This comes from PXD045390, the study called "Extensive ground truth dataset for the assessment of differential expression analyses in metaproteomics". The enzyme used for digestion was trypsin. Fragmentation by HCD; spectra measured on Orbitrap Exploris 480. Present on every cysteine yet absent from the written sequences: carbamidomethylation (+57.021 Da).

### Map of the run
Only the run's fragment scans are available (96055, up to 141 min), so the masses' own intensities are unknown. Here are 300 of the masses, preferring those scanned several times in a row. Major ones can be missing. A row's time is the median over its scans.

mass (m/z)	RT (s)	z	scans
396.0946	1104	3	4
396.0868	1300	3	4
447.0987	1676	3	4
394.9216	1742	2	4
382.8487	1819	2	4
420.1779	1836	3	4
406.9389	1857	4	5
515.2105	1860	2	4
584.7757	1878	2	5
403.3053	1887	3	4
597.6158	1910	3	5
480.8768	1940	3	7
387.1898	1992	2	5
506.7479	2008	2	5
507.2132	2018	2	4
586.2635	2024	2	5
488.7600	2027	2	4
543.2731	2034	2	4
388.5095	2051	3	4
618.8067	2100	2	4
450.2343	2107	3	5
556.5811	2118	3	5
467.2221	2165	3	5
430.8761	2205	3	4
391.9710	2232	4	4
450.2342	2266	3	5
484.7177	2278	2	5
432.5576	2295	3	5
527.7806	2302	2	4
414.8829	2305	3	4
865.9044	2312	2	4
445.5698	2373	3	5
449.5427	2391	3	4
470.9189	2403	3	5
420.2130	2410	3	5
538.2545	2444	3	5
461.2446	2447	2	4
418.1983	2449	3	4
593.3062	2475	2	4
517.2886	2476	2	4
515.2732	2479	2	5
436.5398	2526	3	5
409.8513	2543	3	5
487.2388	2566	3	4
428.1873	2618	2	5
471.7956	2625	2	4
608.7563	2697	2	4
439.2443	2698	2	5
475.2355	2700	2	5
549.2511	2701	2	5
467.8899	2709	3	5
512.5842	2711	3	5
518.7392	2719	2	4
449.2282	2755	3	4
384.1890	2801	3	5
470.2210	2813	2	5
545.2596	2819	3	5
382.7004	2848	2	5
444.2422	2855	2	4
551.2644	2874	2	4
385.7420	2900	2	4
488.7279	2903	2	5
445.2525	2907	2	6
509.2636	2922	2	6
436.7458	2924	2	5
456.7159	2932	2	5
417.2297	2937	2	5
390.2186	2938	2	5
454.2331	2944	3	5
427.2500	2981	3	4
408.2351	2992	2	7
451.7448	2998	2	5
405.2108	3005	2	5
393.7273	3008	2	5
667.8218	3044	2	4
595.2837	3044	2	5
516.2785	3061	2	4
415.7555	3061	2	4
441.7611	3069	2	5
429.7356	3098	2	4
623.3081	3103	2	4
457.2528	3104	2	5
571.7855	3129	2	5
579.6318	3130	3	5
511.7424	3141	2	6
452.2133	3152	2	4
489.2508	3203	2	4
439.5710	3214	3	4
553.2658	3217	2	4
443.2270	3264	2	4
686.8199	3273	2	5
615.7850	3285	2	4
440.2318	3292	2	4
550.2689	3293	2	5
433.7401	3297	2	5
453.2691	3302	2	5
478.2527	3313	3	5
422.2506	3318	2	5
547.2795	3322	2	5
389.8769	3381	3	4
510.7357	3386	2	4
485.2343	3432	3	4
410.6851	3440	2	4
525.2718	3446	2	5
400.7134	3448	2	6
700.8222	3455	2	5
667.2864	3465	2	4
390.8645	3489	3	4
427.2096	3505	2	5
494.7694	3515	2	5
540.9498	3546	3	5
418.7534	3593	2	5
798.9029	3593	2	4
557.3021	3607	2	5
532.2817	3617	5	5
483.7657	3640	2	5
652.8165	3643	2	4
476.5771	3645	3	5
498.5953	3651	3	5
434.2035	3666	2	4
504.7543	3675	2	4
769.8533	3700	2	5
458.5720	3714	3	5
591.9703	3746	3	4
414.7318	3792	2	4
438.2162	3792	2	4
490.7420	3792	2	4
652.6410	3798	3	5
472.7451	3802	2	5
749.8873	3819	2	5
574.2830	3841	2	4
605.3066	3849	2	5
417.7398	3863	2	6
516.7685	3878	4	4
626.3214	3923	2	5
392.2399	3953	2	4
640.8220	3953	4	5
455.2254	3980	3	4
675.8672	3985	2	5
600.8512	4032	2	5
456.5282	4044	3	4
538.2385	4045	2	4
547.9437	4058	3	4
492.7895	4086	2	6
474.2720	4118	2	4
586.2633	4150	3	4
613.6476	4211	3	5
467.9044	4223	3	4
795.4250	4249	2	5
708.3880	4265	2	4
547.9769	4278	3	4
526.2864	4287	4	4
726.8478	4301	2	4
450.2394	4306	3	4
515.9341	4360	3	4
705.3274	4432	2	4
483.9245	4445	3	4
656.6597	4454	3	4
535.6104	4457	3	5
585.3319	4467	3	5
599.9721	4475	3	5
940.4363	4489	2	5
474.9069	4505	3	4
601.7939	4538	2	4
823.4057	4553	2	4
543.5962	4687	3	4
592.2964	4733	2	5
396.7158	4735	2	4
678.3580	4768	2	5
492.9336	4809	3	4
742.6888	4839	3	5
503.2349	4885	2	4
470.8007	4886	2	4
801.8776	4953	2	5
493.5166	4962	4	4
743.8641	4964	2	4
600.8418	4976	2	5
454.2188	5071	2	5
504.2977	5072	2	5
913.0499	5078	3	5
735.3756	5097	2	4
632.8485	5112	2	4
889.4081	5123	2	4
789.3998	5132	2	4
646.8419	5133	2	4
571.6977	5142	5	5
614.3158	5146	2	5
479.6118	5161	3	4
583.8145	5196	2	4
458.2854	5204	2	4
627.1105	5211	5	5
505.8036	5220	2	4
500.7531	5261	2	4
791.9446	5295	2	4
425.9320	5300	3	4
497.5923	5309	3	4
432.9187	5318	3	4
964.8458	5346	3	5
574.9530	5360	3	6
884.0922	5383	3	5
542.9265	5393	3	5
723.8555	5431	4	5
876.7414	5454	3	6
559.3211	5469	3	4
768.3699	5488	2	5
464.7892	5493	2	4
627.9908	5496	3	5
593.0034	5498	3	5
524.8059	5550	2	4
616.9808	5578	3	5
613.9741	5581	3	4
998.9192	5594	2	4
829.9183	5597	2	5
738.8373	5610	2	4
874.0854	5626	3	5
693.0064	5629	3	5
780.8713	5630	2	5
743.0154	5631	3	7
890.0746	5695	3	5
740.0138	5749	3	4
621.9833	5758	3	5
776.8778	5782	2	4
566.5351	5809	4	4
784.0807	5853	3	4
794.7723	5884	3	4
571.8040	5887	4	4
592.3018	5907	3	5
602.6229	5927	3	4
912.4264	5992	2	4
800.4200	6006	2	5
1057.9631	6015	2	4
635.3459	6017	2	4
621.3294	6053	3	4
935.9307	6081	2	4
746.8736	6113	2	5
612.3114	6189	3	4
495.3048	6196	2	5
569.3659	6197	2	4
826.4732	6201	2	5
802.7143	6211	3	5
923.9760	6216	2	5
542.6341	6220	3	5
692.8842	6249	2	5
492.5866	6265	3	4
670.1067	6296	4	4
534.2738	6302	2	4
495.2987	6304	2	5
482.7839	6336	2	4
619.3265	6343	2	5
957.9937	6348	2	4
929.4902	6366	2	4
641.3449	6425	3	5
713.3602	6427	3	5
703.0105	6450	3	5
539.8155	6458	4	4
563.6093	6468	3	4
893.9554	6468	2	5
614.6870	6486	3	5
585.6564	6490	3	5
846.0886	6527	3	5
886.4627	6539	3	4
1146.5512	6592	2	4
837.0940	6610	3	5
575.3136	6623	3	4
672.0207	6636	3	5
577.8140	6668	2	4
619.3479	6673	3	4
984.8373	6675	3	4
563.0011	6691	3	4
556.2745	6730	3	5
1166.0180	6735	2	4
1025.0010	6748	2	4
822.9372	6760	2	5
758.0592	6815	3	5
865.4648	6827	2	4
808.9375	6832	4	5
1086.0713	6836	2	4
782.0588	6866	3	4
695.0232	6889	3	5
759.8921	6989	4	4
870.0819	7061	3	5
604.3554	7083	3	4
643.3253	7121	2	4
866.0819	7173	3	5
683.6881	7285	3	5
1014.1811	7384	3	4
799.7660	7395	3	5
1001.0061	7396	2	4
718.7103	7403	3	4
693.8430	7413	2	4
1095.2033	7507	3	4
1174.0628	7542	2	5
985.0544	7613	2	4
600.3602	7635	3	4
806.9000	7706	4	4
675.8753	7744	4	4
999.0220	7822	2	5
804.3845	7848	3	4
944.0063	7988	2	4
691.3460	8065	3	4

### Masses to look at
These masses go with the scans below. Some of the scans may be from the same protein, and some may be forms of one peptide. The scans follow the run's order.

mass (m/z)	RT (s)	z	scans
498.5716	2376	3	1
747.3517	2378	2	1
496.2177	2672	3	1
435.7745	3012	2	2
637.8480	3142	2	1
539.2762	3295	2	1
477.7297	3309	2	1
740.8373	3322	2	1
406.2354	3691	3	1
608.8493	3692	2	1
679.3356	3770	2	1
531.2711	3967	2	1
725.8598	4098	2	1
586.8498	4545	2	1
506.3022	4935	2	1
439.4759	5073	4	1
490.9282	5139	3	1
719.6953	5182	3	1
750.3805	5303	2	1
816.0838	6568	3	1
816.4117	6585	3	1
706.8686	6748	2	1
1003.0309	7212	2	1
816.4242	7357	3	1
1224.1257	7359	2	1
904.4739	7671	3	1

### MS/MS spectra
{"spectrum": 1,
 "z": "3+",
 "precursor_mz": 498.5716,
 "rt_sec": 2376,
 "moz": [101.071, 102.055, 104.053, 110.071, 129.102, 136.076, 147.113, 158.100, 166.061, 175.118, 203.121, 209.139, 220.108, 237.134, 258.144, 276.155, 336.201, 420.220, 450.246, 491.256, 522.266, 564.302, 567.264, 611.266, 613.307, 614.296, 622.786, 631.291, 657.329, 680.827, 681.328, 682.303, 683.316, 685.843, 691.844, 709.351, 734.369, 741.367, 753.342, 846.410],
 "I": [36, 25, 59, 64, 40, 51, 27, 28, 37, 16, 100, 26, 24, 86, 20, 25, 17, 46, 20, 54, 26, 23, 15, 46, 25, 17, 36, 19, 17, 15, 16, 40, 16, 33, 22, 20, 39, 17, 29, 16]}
Annotated peaks: 147.113 (y1 +K), 276.155 (y2 +E), 611.266 (y5 +GYD), 682.303 (y6 +A), 753.342 (y7 +A), 450.246 (b5), 613.307 (b6 +Y), 741.367 (b7 +Q), 129.102 (y1-H2O), 258.144 (y2-H2O), 101.071 (immonium Q), 102.055 (immonium E), 110.071 (immonium H), 136.076 (immonium Y)
Best match: VAHAAYQAAGYDEK (95%)
Probable second peptide in the scan: VHVGEPGGEHRETIASASR (4+, m/z 498.00): 175.118 (y1), 237.134 (b2), 336.201 (b3), 420.220 (y4), 491.256 (y5), 522.266 (b5)

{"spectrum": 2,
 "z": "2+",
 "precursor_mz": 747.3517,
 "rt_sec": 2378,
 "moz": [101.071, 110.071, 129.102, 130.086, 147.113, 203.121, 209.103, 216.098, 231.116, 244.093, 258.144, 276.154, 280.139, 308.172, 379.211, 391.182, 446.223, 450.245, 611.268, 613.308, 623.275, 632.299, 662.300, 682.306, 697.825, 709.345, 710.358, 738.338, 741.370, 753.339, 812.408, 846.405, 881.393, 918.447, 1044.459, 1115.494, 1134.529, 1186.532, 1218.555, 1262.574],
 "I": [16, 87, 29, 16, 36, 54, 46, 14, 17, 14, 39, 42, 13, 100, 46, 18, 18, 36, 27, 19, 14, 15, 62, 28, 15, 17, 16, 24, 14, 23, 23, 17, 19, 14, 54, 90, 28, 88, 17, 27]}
Same neutral mass as scan 1, in a different charge state and at about the same time. Shared peaks include that scan's b5, b6, b7, y1, y2, y5, y6 and y7.
Annotated peaks: 147.113 (y1 +K), 276.154 (y2 +E), 391.182 (y3 +D), 611.268 (y5 +GY), 682.306 (y6 +A), 753.339 (y7 +A), 881.393 (y8 +Q), 1044.459 (y9 +Y), 1115.494 (y10 +A), 1186.532 (y11 +A), 662.300 (y12++ +H), 697.825 (y13++ +A), 308.172 (b3 +VAH), 379.211 (b4 +A), 450.245 (b5 +A), 613.308 (b6 +Y), 741.370 (b7 +Q), 812.408 (b8 +A), 1218.555 (b12), 129.102 (y1-H2O), 130.086 (y1-NH3), 258.144 (y2-H2O), 738.338 (p-H2O++), 209.103 (int AH), 280.139 (int AHA), 101.071 (immonium Q), 110.071 (immonium H)
Best match: VAHAAYQAAGYDEK (99%)

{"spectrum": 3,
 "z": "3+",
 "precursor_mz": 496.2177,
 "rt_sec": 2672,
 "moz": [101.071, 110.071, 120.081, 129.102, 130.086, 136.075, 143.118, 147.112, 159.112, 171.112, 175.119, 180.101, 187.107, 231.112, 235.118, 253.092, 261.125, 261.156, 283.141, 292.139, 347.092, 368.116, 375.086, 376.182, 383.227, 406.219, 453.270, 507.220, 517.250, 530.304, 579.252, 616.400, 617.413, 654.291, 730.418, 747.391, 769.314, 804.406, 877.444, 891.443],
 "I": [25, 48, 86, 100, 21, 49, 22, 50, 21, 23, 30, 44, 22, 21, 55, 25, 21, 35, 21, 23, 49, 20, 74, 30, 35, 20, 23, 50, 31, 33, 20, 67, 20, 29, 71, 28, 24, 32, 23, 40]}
Annotated peaks: 147.112 (y1 +K), 261.156 (y2 +N), 376.182 (y3 +D), 507.220 (y4 +M), 654.291 (y5 +F), 769.314 (y6 +D), 235.118 (b2 +HP), 292.139 (b3 +G), 517.250 (b5 +PQ), 129.102 (y1-H2O), 130.086 (y1-NH3), 283.141 (int GPQ), 101.071 (immonium Q), 110.071 (immonium H), 120.081 (immonium F)
Best match: HPGPQSNDFMDNK (99%)

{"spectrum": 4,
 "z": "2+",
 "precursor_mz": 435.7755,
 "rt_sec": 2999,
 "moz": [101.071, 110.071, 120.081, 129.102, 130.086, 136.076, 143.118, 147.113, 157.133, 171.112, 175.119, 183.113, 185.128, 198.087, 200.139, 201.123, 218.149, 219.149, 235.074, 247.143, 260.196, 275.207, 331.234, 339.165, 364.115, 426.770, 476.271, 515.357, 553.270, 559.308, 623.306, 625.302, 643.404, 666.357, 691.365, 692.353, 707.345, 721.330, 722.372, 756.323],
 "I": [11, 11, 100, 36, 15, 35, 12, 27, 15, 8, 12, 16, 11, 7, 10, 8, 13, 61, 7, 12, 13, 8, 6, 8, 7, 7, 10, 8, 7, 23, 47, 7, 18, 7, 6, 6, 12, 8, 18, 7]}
Annotated peaks: 147.113 (y1 +K), 218.149 (y2 +A), 331.234 (y3 +I), 515.357 (y5 +AL), 129.102 (y1-H2O), 130.086 (y1-NH3), 201.123 (y2-NH3), 339.165 (b3-NH3), 101.071 (a1), 200.139 (a2), 426.770 (p-H2O++)
Best match: QVQALIAK (99%)

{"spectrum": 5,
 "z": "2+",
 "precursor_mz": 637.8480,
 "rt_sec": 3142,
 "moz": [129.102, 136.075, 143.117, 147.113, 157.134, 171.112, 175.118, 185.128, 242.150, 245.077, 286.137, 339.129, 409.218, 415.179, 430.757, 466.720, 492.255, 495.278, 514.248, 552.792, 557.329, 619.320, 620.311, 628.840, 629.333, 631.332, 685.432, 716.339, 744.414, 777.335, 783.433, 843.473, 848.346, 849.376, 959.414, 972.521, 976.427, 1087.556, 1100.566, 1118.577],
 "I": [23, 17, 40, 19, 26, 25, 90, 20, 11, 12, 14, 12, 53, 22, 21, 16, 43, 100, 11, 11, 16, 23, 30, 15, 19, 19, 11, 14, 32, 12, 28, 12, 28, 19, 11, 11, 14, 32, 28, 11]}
Annotated peaks: 175.118 (y1 +R), 492.255 (y4 +PGY), 430.757 (y7++ +VIR), 495.278 (y8++ +E), 552.792 (y9++ +D), 171.112 (b2 +AV), 286.137 (b3 +D), 415.179 (b4 +E), 514.248 (b5 +V), 783.433 (b7 +IR), 1100.566 (b10 +PGY), 631.332 (y5-NH3), 744.414 (y6-NH3), 843.473 (y7-NH3), 972.521 (y8-NH3), 1087.556 (y9-NH3), 143.117 (a2), 628.840 (p-H2O++), 629.333 (p-NH3++), 245.077 (int DE), 136.075 (immonium Y)
Best match: AVDEVIRPGYR (99%)

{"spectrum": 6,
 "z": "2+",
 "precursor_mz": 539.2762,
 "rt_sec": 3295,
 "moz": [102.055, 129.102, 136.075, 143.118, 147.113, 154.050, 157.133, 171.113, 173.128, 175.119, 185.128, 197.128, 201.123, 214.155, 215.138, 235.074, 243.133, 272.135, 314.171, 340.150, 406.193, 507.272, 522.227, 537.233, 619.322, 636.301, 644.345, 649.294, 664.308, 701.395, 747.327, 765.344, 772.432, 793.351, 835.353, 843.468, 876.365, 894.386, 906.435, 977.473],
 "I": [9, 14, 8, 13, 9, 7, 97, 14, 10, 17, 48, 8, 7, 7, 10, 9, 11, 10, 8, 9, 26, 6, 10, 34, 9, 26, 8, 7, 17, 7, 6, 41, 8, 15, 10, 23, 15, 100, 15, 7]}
Annotated peaks: 175.119 (y1 +R), 664.308 (y5), 793.351 (y6 +E), 906.435 (y7 +L), 977.473 (y8 +A), 171.113 (b2 +VA), 143.118 (a2), 102.055 (immonium E)
Best match: VALETEVCR isolated at M+1 (90%)
Probable second peptide in the scan: ALEEVMGSDK (2+, m/z 539.76): 147.113 (y1), 185.128 (b2), 314.171 (b3), 406.193 (y4), 537.233 (y5), 636.301 (y6), 765.344 (y7), 894.386 (y8)

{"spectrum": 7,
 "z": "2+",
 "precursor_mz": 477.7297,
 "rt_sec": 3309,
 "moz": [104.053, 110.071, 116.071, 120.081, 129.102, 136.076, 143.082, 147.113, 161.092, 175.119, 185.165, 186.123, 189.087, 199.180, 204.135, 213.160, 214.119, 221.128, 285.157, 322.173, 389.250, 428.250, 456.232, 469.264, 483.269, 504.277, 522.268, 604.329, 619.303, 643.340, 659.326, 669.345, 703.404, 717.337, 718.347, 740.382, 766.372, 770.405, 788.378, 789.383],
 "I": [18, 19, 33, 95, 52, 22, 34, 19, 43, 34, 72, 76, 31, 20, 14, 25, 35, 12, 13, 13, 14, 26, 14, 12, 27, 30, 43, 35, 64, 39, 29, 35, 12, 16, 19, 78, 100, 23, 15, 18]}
Annotated peaks: 175.119 (y1 +R), 389.250 (y3 +TI), 504.277 (y4 +D), 619.303 (y5 +D), 766.372 (y6 +F), 189.087 (b2 +ST), 161.092 (a2), 120.081 (immonium F)
Best match: STFDDTIR (99%)

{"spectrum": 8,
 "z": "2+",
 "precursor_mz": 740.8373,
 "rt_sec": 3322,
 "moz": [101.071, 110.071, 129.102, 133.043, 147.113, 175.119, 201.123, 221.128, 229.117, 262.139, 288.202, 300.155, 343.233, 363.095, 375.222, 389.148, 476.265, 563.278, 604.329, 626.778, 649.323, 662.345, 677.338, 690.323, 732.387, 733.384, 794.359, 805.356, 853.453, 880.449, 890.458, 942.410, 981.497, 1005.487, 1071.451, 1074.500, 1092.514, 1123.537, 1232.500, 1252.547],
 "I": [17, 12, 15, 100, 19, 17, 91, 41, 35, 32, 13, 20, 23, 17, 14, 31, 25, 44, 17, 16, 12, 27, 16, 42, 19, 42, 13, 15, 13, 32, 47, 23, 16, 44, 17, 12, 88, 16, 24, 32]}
Annotated peaks: 147.113 (y1 +K), 262.139 (y2 +D), 375.222 (y3 +L), 604.329 (y5 +QT), 732.387 (y6 +Q), 890.458 (y8 +GT), 1005.487 (y9 +D), 1092.514 (y10 +S), 1252.547 (y11 +C), 626.778 (y11++), 229.117 (b2 +DL), 389.148 (b3 +C), 129.102 (y1-H2O), 1074.500 (y10-H2O), 201.123 (a2), 363.095 (int CSD), 101.071 (immonium Q), 133.043 (immonium C(cam))
Best match: DLCSDGTQQTLDK (90%)
Probable second peptide in the scan: DDQDQFAVSSQNK (2+, m/z 741.33): 563.278 (y5), 662.345 (y6), 733.384 (y7), 880.449 (y8), 1123.537 (y10)

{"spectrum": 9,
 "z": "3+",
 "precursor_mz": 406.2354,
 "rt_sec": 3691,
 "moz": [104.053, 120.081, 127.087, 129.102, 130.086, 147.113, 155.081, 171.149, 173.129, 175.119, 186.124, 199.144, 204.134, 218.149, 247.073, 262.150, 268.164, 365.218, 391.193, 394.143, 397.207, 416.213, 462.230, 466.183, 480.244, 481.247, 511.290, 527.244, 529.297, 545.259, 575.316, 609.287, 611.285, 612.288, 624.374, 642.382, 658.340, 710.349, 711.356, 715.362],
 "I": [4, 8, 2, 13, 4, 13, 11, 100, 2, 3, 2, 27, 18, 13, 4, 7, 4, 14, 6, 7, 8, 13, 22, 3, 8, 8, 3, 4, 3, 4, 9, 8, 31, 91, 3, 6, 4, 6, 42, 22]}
Annotated peaks: 175.119 (y1 +R), 262.150 (y2 +S), 391.193 (y3 +E), 462.230 (y4 +A), 575.316 (y5 +L), 529.297 (b5), 642.382 (b6 +L), 511.290 (b5-H2O), 624.374 (b6-H2O)
Best match: AKLDTLLAESR (90%)
Probable second peptide in the scan: VVMDFAK (2+, m/z 405.22): 147.113 (y1), 199.144 (b2), 218.149 (y2), 365.218 (y3), 480.244 (y4), 611.285 (y5), 710.349 (y6)

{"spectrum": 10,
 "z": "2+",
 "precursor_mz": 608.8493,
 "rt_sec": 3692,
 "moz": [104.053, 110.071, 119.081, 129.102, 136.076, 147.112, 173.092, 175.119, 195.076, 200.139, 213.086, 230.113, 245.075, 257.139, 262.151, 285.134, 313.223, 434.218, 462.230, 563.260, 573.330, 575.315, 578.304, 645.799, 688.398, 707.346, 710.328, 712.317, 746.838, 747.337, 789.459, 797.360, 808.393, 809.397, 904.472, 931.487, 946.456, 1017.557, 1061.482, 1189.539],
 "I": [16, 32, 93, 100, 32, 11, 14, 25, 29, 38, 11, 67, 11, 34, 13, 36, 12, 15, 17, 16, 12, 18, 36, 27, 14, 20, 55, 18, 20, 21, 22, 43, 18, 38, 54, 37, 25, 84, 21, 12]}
Same neutral mass as scan 9, in a different charge state and at about the same time. Shared peaks include scan 9's y1, y2, y4 and y5.
Annotated peaks: 175.119 (y1 +R), 262.151 (y2 +S), 462.230 (y4 +AE), 575.315 (y5 +L), 688.398 (y6 +L), 904.472 (y8 +DT), 1017.557 (y9 +L), 573.330 (y10++ +K), 200.139 (b2 +AK), 313.223 (b3 +L)
Best match: AKLDTLLAESR (99%)
Probable second peptide in the scan: TQTAMTQDHVFEVCR (3+, m/z 608.28): 230.113 (b2), 434.218 (y3), 563.260 (y4), 710.328 (y5), 809.397 (y6), 946.456 (y7), 1061.482 (y8), 1189.539 (y9)

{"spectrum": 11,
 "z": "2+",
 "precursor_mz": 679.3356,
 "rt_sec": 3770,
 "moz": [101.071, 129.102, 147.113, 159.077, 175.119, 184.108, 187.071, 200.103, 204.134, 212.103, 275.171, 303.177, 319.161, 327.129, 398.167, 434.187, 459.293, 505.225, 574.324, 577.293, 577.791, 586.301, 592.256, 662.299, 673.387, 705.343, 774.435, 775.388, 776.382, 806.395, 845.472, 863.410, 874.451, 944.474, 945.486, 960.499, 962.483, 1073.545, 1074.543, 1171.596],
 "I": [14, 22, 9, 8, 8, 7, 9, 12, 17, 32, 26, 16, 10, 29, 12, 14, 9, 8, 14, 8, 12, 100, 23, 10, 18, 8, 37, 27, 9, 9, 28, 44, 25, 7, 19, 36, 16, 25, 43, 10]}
Annotated peaks: 147.113 (y1 +K), 204.134 (y2 +G), 275.171 (y3 +A), 459.293 (y5 +AI), 574.324 (y6 +D), 673.387 (y7 +V), 774.435 (y8 +T), 845.472 (y9 +A), 960.499 (y10 +D), 1074.543 (y11 +N), 1171.596 (y12 +P), 586.301 (y12++), 187.071 (b2 +AD), 398.167 (b4 +PN), 129.102 (y1-H2O), 577.293 (y12-H2O++), 577.791 (y12-NH3++), 159.077 (a2), 184.108 (int PN-CO), 212.103 (int PN), 327.129 (int DPN)
Best match: ADPNDATVDAIAGK (99%)
Probable second peptide in the scan: KISTSEEVAQVGTISANGDK (3+, m/z 678.68): 319.161 (y3), 775.388 (b7), 874.451 (b8), 945.486 (b9), 1073.545 (b10)

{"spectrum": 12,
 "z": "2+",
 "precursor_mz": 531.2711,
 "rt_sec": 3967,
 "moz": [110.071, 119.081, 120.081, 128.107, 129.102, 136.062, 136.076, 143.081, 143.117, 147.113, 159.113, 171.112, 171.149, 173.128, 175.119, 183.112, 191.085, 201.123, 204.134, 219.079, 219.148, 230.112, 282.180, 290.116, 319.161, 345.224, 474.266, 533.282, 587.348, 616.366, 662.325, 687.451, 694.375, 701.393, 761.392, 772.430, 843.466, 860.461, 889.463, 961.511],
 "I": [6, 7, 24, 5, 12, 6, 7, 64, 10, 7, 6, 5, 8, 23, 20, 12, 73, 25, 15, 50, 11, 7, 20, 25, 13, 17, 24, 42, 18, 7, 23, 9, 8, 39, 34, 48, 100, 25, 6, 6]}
Annotated peaks: 175.119 (y1 +R), 345.224 (y3 +GL), 474.266 (y4 +E), 587.348 (y5 +L), 701.393 (y6 +N), 772.430 (y7 +A), 843.466 (y8 +A), 219.079 (b2 +SM), 290.116 (b3 +A), 191.085 (a2), 143.081 (int AA), 143.117 (int GL-CO), 171.112 (int GL)
Best match: SMAANLEGLR (99%)

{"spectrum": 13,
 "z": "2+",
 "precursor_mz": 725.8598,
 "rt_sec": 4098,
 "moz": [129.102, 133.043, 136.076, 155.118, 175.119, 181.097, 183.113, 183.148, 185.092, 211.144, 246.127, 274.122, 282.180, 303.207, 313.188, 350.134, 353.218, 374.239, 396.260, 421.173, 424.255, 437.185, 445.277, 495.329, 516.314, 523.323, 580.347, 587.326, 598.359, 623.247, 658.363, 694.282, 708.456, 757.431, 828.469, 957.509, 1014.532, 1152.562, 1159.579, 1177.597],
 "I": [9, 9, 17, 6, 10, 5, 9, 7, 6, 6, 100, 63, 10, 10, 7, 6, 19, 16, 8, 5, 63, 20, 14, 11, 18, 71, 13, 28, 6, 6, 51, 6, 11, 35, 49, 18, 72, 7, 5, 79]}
Annotated peaks: 175.119 (y1 +R), 587.326 (y5), 658.363 (y6 +A), 757.431 (y7 +V), 828.469 (y8 +A), 957.509 (y9 +E), 1014.532 (y10 +G), 1177.597 (y11 +Y), 274.122 (b2 +CL), 437.185 (b3 +Y), 623.247 (b5 +GE), 694.282 (b6 +A), 1159.579 (y11-H2O), 133.043 (a1), 246.127 (a2), 350.134 (int YGE), 421.173 (int YGEA), 136.076 (immonium Y)
Best match: CLYGEAVAGNIQR (99%)

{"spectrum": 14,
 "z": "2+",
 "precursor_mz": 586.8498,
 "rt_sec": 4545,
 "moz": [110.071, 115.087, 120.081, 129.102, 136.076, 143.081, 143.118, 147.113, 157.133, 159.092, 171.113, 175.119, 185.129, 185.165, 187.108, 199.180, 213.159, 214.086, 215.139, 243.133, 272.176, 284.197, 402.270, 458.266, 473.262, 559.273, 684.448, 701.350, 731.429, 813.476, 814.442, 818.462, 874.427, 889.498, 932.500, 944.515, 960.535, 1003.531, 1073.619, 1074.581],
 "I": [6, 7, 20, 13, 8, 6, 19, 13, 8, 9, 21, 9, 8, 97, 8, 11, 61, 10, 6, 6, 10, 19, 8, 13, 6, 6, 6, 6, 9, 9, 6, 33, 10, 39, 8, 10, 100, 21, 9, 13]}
Annotated peaks: 147.113 (y1 +K), 402.270 (y4 +AAI), 731.429 (y7 +DTI), 818.462 (y8 +S), 889.498 (y9 +A), 960.535 (y10 +A), 1073.619 (y11 +L), 213.159 (b2 +VL), 284.197 (b3 +A), 129.102 (y1-H2O), 185.165 (a2), 115.087 (int AA-CO), 143.081 (int AA), 157.133 (int LA-CO), 185.129 (int LA), 215.139 (int TI)
Best match: VLAASDTIAAIK (99%)

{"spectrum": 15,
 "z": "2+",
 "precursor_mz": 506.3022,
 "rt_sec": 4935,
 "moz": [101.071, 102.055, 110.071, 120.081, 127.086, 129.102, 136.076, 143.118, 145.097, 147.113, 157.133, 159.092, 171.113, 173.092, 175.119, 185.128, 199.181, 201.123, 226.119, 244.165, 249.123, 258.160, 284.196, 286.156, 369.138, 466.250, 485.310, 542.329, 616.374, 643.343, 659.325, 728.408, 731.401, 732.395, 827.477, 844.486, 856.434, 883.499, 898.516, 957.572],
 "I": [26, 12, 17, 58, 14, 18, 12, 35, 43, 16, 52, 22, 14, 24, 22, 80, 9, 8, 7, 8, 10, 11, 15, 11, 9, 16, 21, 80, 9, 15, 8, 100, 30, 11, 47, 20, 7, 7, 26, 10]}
Annotated peaks: 147.113 (y1 +K), 485.310 (y4 +PQL), 542.329 (y5 +G), 728.408 (y6 +W), 827.477 (y7 +V), 898.516 (y8 +A), 185.128 (b2 +LA), 284.196 (b3 +V), 129.102 (y1-H2O), 157.133 (a2), 143.118 (int AV-CO), 171.113 (int AV), 226.119 (int PQ), 258.160 (int VW-CO), 286.156 (int VW), 101.071 (immonium Q), 159.092 (immonium W)
Best match: LAVWGPQLK (99%)
Probable second peptide in the scan: TAEEQLIDEALKR (3+, m/z 505.94): 173.092 (b2), 175.119 (y1), 616.374 (y5), 731.401 (y6), 844.486 (y7), 957.572 (y8)

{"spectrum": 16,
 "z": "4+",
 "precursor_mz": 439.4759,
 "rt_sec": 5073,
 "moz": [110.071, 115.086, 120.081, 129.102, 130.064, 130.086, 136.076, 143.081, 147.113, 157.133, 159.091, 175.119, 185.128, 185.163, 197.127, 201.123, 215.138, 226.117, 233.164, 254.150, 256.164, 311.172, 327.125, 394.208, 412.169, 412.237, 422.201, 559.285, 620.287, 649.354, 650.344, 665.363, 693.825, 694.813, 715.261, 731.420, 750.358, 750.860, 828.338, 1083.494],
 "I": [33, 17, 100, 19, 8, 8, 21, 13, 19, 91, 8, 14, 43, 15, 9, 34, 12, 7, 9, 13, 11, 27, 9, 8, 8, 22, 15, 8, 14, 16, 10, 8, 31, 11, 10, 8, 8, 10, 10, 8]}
Annotated peaks: 147.113 (y1 +K), 412.237 (y4 +AGH), 394.208 (y7++ +DLF), 620.287 (y11++), 693.825 (y12++ +F), 750.358 (y13++ +L), 185.128 (b2 +LA), 256.164 (b3 +A), 1083.494 (b10), 129.102 (y1-H2O), 130.086 (y1-NH3), 157.133 (a2), 115.086 (int AA-CO), 143.081 (int AA), 110.071 (immonium H), 120.081 (immonium F), 750.860 (y13++ M+1)
Best match: LAALFADHEDLFAGHK (99%)

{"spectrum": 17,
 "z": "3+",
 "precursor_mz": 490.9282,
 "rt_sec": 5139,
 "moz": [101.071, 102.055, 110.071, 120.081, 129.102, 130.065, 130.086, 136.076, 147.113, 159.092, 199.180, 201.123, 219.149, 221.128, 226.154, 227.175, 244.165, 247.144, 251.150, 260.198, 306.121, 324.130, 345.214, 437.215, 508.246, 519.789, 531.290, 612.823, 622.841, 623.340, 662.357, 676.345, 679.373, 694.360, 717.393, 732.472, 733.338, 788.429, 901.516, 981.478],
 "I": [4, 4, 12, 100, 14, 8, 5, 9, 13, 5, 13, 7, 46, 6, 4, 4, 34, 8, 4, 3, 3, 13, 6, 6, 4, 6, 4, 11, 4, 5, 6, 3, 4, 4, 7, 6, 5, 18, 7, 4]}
Annotated peaks: 147.113 (y1 +K), 244.165 (y2 +P), 345.214 (y3 +T), 531.290 (y4 +W), 717.393 (y6 +SV), 788.429 (y7 +A), 901.516 (y8 +L), 519.789 (y9++ +H), 612.823 (y11++ +AD), 662.357 (y12++ +V), 247.144 (b2 +FV), 129.102 (y1-H2O), 130.086 (y1-NH3), 226.154 (y2-H2O), 219.149 (a2), 251.150 (int HL), 324.130 (int ADH), 437.215 (int ADHL), 110.071 (immonium H), 120.081 (immonium F), 159.092 (immonium W)
Best match: FVADHLASVWTPK (99%)

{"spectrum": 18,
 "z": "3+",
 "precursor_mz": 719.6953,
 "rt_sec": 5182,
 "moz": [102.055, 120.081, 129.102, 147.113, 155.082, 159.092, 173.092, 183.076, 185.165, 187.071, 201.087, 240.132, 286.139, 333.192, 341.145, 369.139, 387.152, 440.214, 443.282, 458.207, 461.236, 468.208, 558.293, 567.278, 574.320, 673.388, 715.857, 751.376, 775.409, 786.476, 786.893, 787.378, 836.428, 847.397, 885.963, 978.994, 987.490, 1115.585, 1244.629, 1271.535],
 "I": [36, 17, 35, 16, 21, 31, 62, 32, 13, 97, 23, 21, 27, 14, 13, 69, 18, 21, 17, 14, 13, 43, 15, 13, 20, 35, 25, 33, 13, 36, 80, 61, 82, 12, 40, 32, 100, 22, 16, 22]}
Annotated peaks: 147.113 (y1 +K), 333.192 (y2 +W), 775.409 (y7), 987.490 (y9 +PD), 1115.585 (y10 +K), 558.293 (y10++), 1244.629 (y11 +E), 715.857 (y12++ +W), 751.376 (y13++ +A), 786.893 (y14++ +A), 836.428 (y15++ +V), 885.963 (y16++ +V), 978.994 (y18++ +GE), 201.087 (b2 +EA), 387.152 (b4 +GE), 129.102 (y1-H2O), 183.076 (b2-H2O), 369.139 (b4-H2O), 468.208 (b5-H2O), 567.278 (b6-H2O), 102.055 (a1), 173.092 (a2), 187.071 (int GE), 286.139 (int GEV), 458.207 (int AAWE), 159.092 (immonium W)
Best match: EAGEVVAAWEKPDGVQASWK (99%)
Probable second peptide in the scan: ATFTPHVDDGDNVIVINAEK (3+, m/z 719.03): 461.236 (y4), 574.320 (y5), 673.388 (y6), 786.476 (y7)

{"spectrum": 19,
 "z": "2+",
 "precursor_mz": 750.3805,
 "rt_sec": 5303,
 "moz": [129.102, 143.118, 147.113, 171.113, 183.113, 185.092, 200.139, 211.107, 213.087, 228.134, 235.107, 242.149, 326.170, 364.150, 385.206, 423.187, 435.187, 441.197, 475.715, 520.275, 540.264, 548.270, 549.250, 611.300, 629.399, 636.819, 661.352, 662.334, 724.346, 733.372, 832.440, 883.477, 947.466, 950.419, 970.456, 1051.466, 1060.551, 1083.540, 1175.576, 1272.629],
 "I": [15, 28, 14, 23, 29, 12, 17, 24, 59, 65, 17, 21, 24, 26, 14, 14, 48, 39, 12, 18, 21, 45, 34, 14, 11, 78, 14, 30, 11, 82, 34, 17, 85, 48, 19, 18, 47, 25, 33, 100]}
Annotated peaks: 147.113 (y1 +K), 549.250 (y5), 662.334 (y6 +I), 733.372 (y7 +A), 832.440 (y8 +V), 947.466 (y9 +D), 1060.551 (y10 +I), 1175.576 (y11 +D), 1272.629 (y12 +P), 636.819 (y12++), 228.134 (b2 +LN), 129.102 (y1-H2O), 211.107 (b2-NH3), 423.187 (b4-NH3), 200.139 (a2), 143.118 (int VA-CO), 171.113 (int VA), 185.092 (int PD-CO), 213.087 (int PD), 326.170 (int PDI), 441.197 (int PDID), 540.264 (int PDIDV), 611.300 (int PDIDVA)
Best match: LNPDIDVAISDAEK (99%)
Probable second peptide in the scan: ELDRDLNGGLITPEEADYAR (3+, m/z 749.70): 950.419 (y8), 970.456 (b9), 1051.466 (y9), 1083.540 (b10)

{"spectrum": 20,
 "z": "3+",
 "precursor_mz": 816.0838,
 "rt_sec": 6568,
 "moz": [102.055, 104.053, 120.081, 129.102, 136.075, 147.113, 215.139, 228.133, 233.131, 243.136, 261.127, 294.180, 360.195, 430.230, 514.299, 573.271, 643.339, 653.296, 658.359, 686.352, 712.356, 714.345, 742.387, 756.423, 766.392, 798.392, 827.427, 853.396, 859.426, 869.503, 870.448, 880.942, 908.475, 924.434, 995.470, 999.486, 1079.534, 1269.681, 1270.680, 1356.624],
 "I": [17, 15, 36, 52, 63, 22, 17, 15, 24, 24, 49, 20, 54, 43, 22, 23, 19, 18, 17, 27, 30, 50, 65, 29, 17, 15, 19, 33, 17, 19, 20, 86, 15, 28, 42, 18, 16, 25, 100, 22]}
Annotated peaks: 147.113 (y1 +K), 294.180 (y2 +F), 853.396 (y7), 924.434 (y8 +A), 880.942 (y16++), 573.271 (b6), 686.352 (b7 +L), 129.102 (y1-H2O), 658.359 (a7), 102.055 (immonium E), 104.053 (immonium M), 120.081 (immonium F)
Best match: AGMAELLPPDKQSIAASIDEDFK (90%)

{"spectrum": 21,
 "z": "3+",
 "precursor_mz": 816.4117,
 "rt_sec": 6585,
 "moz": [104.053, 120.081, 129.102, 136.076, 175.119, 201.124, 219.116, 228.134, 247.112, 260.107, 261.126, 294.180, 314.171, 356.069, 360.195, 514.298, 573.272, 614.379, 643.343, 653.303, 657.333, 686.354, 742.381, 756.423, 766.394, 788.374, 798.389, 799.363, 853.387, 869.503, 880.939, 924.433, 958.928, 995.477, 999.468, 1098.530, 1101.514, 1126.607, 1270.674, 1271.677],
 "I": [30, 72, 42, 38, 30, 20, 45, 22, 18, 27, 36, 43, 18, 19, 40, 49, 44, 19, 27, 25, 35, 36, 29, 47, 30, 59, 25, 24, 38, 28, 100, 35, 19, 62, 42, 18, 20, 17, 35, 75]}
Annotated peaks: 294.180 (y2 +FK), 853.387 (y7), 924.433 (y8 +A), 880.939 (y16++), 260.107 (b3 +AGM), 573.272 (b6 +AEL), 686.354 (b7 +L), 995.477 (b10 +PPD), 129.102 (y1-H2O), 314.171 (int AEL), 104.053 (immonium M), 120.081 (immonium F)
Best match: AGMAELLPPDKQSIAASIDEDFK isolated at M+1 (90%)

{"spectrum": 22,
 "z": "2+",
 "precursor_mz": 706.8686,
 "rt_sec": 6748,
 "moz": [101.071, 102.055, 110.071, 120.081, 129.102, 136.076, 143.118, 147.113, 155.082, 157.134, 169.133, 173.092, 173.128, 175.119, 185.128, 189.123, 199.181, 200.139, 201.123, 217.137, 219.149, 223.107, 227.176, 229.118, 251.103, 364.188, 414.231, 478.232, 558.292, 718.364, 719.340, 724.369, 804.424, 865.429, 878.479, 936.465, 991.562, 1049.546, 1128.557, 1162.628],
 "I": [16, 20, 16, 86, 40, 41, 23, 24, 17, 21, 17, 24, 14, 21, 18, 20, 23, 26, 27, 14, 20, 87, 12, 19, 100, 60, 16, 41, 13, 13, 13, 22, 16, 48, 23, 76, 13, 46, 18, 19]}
Annotated peaks: 147.113 (y1 +K), 718.364 (y6), 865.429 (y7 +F), 936.465 (y8 +A), 1049.546 (y9 +L), 1162.628 (y10 +L), 251.103 (b2 +SY), 364.188 (b3 +L), 129.102 (y1-H2O), 200.139 (y2-H2O), 201.123 (y2-NH3), 223.107 (a2), 157.134 (int LA-CO), 185.128 (int LA), 199.181 (int LL-CO), 227.176 (int LL), 102.055 (immonium E), 120.081 (immonium F), 136.076 (immonium Y)
Best match: SYLLAFEEEIAK (50%); or SYLLAFEEELAK (50%)

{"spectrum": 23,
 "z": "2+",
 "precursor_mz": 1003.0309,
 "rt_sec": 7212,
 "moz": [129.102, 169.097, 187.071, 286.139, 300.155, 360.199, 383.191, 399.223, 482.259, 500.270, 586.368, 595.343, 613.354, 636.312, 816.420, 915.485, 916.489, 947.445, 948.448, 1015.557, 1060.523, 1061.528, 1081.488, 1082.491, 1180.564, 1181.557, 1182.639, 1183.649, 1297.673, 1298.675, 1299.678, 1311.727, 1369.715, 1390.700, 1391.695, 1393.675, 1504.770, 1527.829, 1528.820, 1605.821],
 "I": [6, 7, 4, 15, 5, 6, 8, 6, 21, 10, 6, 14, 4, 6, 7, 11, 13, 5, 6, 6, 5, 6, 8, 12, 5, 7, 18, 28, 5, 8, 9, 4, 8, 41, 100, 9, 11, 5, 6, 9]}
Annotated peaks: 636.312 (y5), 1081.488 (y10), 1180.564 (y11 +V), 1390.700 (y13 +PI), 187.071 (b2 +GE), 286.139 (b3 +V), 399.223 (b4 +L), 500.270 (b5 +T), 613.354 (b6 +L), 482.259 (b5-H2O), 595.343 (b6-H2O), 1082.491 (y10 M+1), 1181.557 (y11 M+1), 1391.695 (y13 M+1)
Best match: GEVLTLPIVSTAADSWTSR isolated at M+2 (90%)

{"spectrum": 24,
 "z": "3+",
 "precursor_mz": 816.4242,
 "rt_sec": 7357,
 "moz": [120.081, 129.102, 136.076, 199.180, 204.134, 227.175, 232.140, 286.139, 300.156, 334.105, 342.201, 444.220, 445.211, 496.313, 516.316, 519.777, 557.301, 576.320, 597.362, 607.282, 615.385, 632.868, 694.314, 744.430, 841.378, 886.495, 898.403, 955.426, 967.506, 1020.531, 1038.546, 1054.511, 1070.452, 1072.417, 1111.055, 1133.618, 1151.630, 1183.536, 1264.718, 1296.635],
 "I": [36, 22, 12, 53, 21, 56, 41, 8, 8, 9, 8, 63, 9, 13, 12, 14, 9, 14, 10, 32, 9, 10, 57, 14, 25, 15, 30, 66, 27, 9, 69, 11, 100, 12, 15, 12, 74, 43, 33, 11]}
Annotated peaks: 232.140 (y2 +GR), 444.220 (y4 +PD), 607.282 (y5 +Y), 694.314 (y6 +S), 841.378 (y7 +F), 898.403 (y8 +G), 955.426 (y9 +G), 1070.452 (y10 +D), 1183.536 (y11 +I), 496.313 (b5), 597.362 (b6 +T), 967.506 (b10), 1038.546 (b11 +A), 1151.630 (b12 +L), 1264.718 (b13 +L), 1020.531 (b11-H2O), 1133.618 (b12-H2O), 199.180 (int LL-CO), 227.175 (int LL), 286.139 (int IDG), 342.201 (int LID), 120.081 (immonium F), 136.076 (immonium Y)
Best match: APTLLTGPSEALLIDGGFSYPDGR (99%)

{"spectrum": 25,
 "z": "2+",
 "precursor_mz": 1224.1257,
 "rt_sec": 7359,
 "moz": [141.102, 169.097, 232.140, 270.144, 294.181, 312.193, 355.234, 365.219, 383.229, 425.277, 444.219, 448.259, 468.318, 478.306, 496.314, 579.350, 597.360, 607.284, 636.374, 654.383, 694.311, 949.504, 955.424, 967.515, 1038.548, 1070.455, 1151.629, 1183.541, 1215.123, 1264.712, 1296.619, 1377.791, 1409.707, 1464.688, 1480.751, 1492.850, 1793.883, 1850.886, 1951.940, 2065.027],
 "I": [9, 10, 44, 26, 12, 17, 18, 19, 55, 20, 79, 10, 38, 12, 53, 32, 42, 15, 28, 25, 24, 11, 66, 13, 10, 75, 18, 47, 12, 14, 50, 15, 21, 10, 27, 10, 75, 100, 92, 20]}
Same neutral mass as scan 24, in a different charge state and at about the same time. The peaks in common include scan 24's b13, y2, y4, y5, y6, y9, y10 and y11.
Annotated peaks: 232.140 (y2 +GR), 444.219 (y4 +PD), 607.284 (y5 +Y), 694.311 (y6 +S), 955.424 (y9 +GGF), 1070.455 (y10 +D), 1183.541 (y11 +I), 1296.619 (y12 +L), 1409.707 (y13 +L), 1480.751 (y14 +A), 1793.883 (y17 +PSE), 1850.886 (y18 +G), 1951.940 (y19 +T), 2065.027 (y20 +L), 169.097 (b2 +AP), 270.144 (b3 +T), 383.229 (b4 +L), 496.314 (b5 +L), 597.360 (b6 +T), 654.383 (b7 +G), 967.515 (b10 +PSE), 1038.548 (b11 +A), 1151.629 (b12 +L), 1264.712 (b13 +L), 1377.791 (b14 +I), 365.219 (b4-H2O), 478.306 (b5-H2O), 579.350 (b6-H2O), 636.374 (b7-H2O), 949.504 (b10-H2O), 141.102 (a2), 355.234 (a4), 468.318 (a5), 1215.123 (p-H2O++), 294.181 (int PTL-H2O), 312.193 (int PTL), 425.277 (int PTLL)
Best match: APTLLTGPSEALLIDGGFSYPDGR (99%)

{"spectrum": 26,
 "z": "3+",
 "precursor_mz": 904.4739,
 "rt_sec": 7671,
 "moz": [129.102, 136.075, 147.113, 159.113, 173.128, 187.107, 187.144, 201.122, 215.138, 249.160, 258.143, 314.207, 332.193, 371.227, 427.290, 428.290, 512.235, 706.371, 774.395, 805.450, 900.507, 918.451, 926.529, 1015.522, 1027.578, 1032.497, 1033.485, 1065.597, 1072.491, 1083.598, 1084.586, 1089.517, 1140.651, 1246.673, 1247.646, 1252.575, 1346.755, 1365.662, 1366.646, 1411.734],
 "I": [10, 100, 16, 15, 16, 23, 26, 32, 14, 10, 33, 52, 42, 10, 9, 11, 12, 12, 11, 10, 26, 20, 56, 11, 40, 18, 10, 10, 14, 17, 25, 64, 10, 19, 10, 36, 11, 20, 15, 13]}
Annotated peaks: 147.113 (y1 +K), 332.193 (y3 +GQ), 774.395 (y7), 918.451 (y9 +GS), 1032.497 (y10 +N), 1089.517 (y11 +G), 1252.575 (y12 +Y), 1365.662 (y13 +L), 187.107 (b2 +SV), 258.143 (b3 +A), 371.227 (b4 +L), 1083.598 (b11), 1246.673 (b12 +Y), 129.102 (y1-H2O), 1072.491 (y11-NH3), 1065.597 (b11-H2O), 159.113 (a2), 187.144 (int LT-CO), 215.138 (int LT), 136.075 (immonium Y)
Best match: SVALQGLTALEYVLYGNGSDDLVGQK isolated at M+1 (99%)

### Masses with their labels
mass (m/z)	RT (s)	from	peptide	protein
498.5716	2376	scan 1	VAHAAYQAAGYDEK	LysR family transcriptional activator (Q1MJ79)
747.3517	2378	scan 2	VAHAAYQAAGYDEK	LysR family transcriptional activator (Q1MJ79)
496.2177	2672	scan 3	HPGPQSNDFMDNK	Imelysin-like domain-containing protein (Q1MMJ2)
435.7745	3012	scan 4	QVQALIAK	Imelysin-like domain-containing protein (Q1MMJ2)
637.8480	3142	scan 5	AVDEVIRPGYR	Imelysin-like domain-containing protein (Q1MMJ2)
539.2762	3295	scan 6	VALETEVCR isolated at M+1	-
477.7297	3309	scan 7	STFDDTIR	Imelysin-like domain-containing protein (Q1MMJ2)
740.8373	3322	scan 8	DLCSDGTQQTLDK	Imelysin-like domain-containing protein (Q1MMJ2)
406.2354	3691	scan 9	AKLDTLLAESR	Imelysin-like domain-containing protein (Q1MMJ2)
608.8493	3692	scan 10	AKLDTLLAESR	Imelysin-like domain-containing protein (Q1MMJ2)
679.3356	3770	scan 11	ADPNDATVDAIAGK	Imelysin-like domain-containing protein (Q1MMJ2)
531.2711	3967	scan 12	SMAANLEGLR	Imelysin-like domain-containing protein (Q1MMJ2)
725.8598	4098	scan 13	CLYGEAVAGNIQR	Imelysin-like domain-containing protein (Q1MMJ2)
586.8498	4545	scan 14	VLAASDTIAAIK	Metallo-beta-lactamase domain-containing protein (Q1M7H7)
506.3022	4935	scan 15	LAVWGPQLK	Metallo-beta-lactamase domain-containing protein (Q1M7H7)
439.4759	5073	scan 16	LAALFADHEDLFAGHK	LysR family transcriptional activator (Q1MJ79)
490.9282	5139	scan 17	FVADHLASVWTPK	LysR family transcriptional activator (Q1MJ79)
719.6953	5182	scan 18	EAGEVVAAWEKPDGVQASWK	Imelysin-like domain-containing protein (Q1MMJ2)
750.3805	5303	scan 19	LNPDIDVAISDAEK	Imelysin-like domain-containing protein (Q1MMJ2)
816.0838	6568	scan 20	AGMAELLPPDKQSIAASIDEDFK	Imelysin-like domain-containing protein (Q1MMJ2)
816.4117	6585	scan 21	AGMAELLPPDKQSIAASIDEDFK isolated at M+1	Imelysin-like domain-containing protein (Q1MMJ2)
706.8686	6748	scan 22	SYLLAFEEEIAK (I or L uncertain)	Metallo-beta-lactamase domain-containing protein (Q1M7H7)
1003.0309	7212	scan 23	GEVLTLPIVSTAADSWTSR isolated at M+2	LysR family transcriptional activator (Q1MJ79)
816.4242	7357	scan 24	APTLLTGPSEALLIDGGFSYPDGR	Metallo-beta-lactamase domain-containing protein (Q1M7H7)
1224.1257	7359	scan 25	APTLLTGPSEALLIDGGFSYPDGR	Metallo-beta-lactamase domain-containing protein (Q1M7H7)
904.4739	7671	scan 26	SVALQGLTALEYVLYGNGSDDLVGQK isolated at M+1	Imelysin-like domain-containing protein (Q1MMJ2)

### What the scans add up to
- Scans 1, 2, 16, 17 and 23: 4 peptides of LysR family transcriptional activator (RL1486, Q1MJ79, Rhizobium johnstonii). These scans cover residues 86-117, 160-173 and 270-285 of its 288 residues.
- Scans 3, 4, 5, 7, 8, 9, 10, 11, 12, 13, 18, 19, 20, 21 and 26: 13 peptides of Imelysin-like domain-containing protein (RL0320, Q1MMJ2, Rhizobium johnstonii). These scans cover residues 43-53, 68-80, 83-90, 125-172, 177-222, 271-280, 286-308 and 317-341 of its 367 residues.
- Scans 14, 15, 22, 24 and 25: 4 peptides of Metallo-beta-lactamase domain-containing protein (pRL100329, Q1M7H7, Rhizobium johnstonii). These scans cover residues 48-71, 112-123, 130-138 and 251-262 of its 300 residues.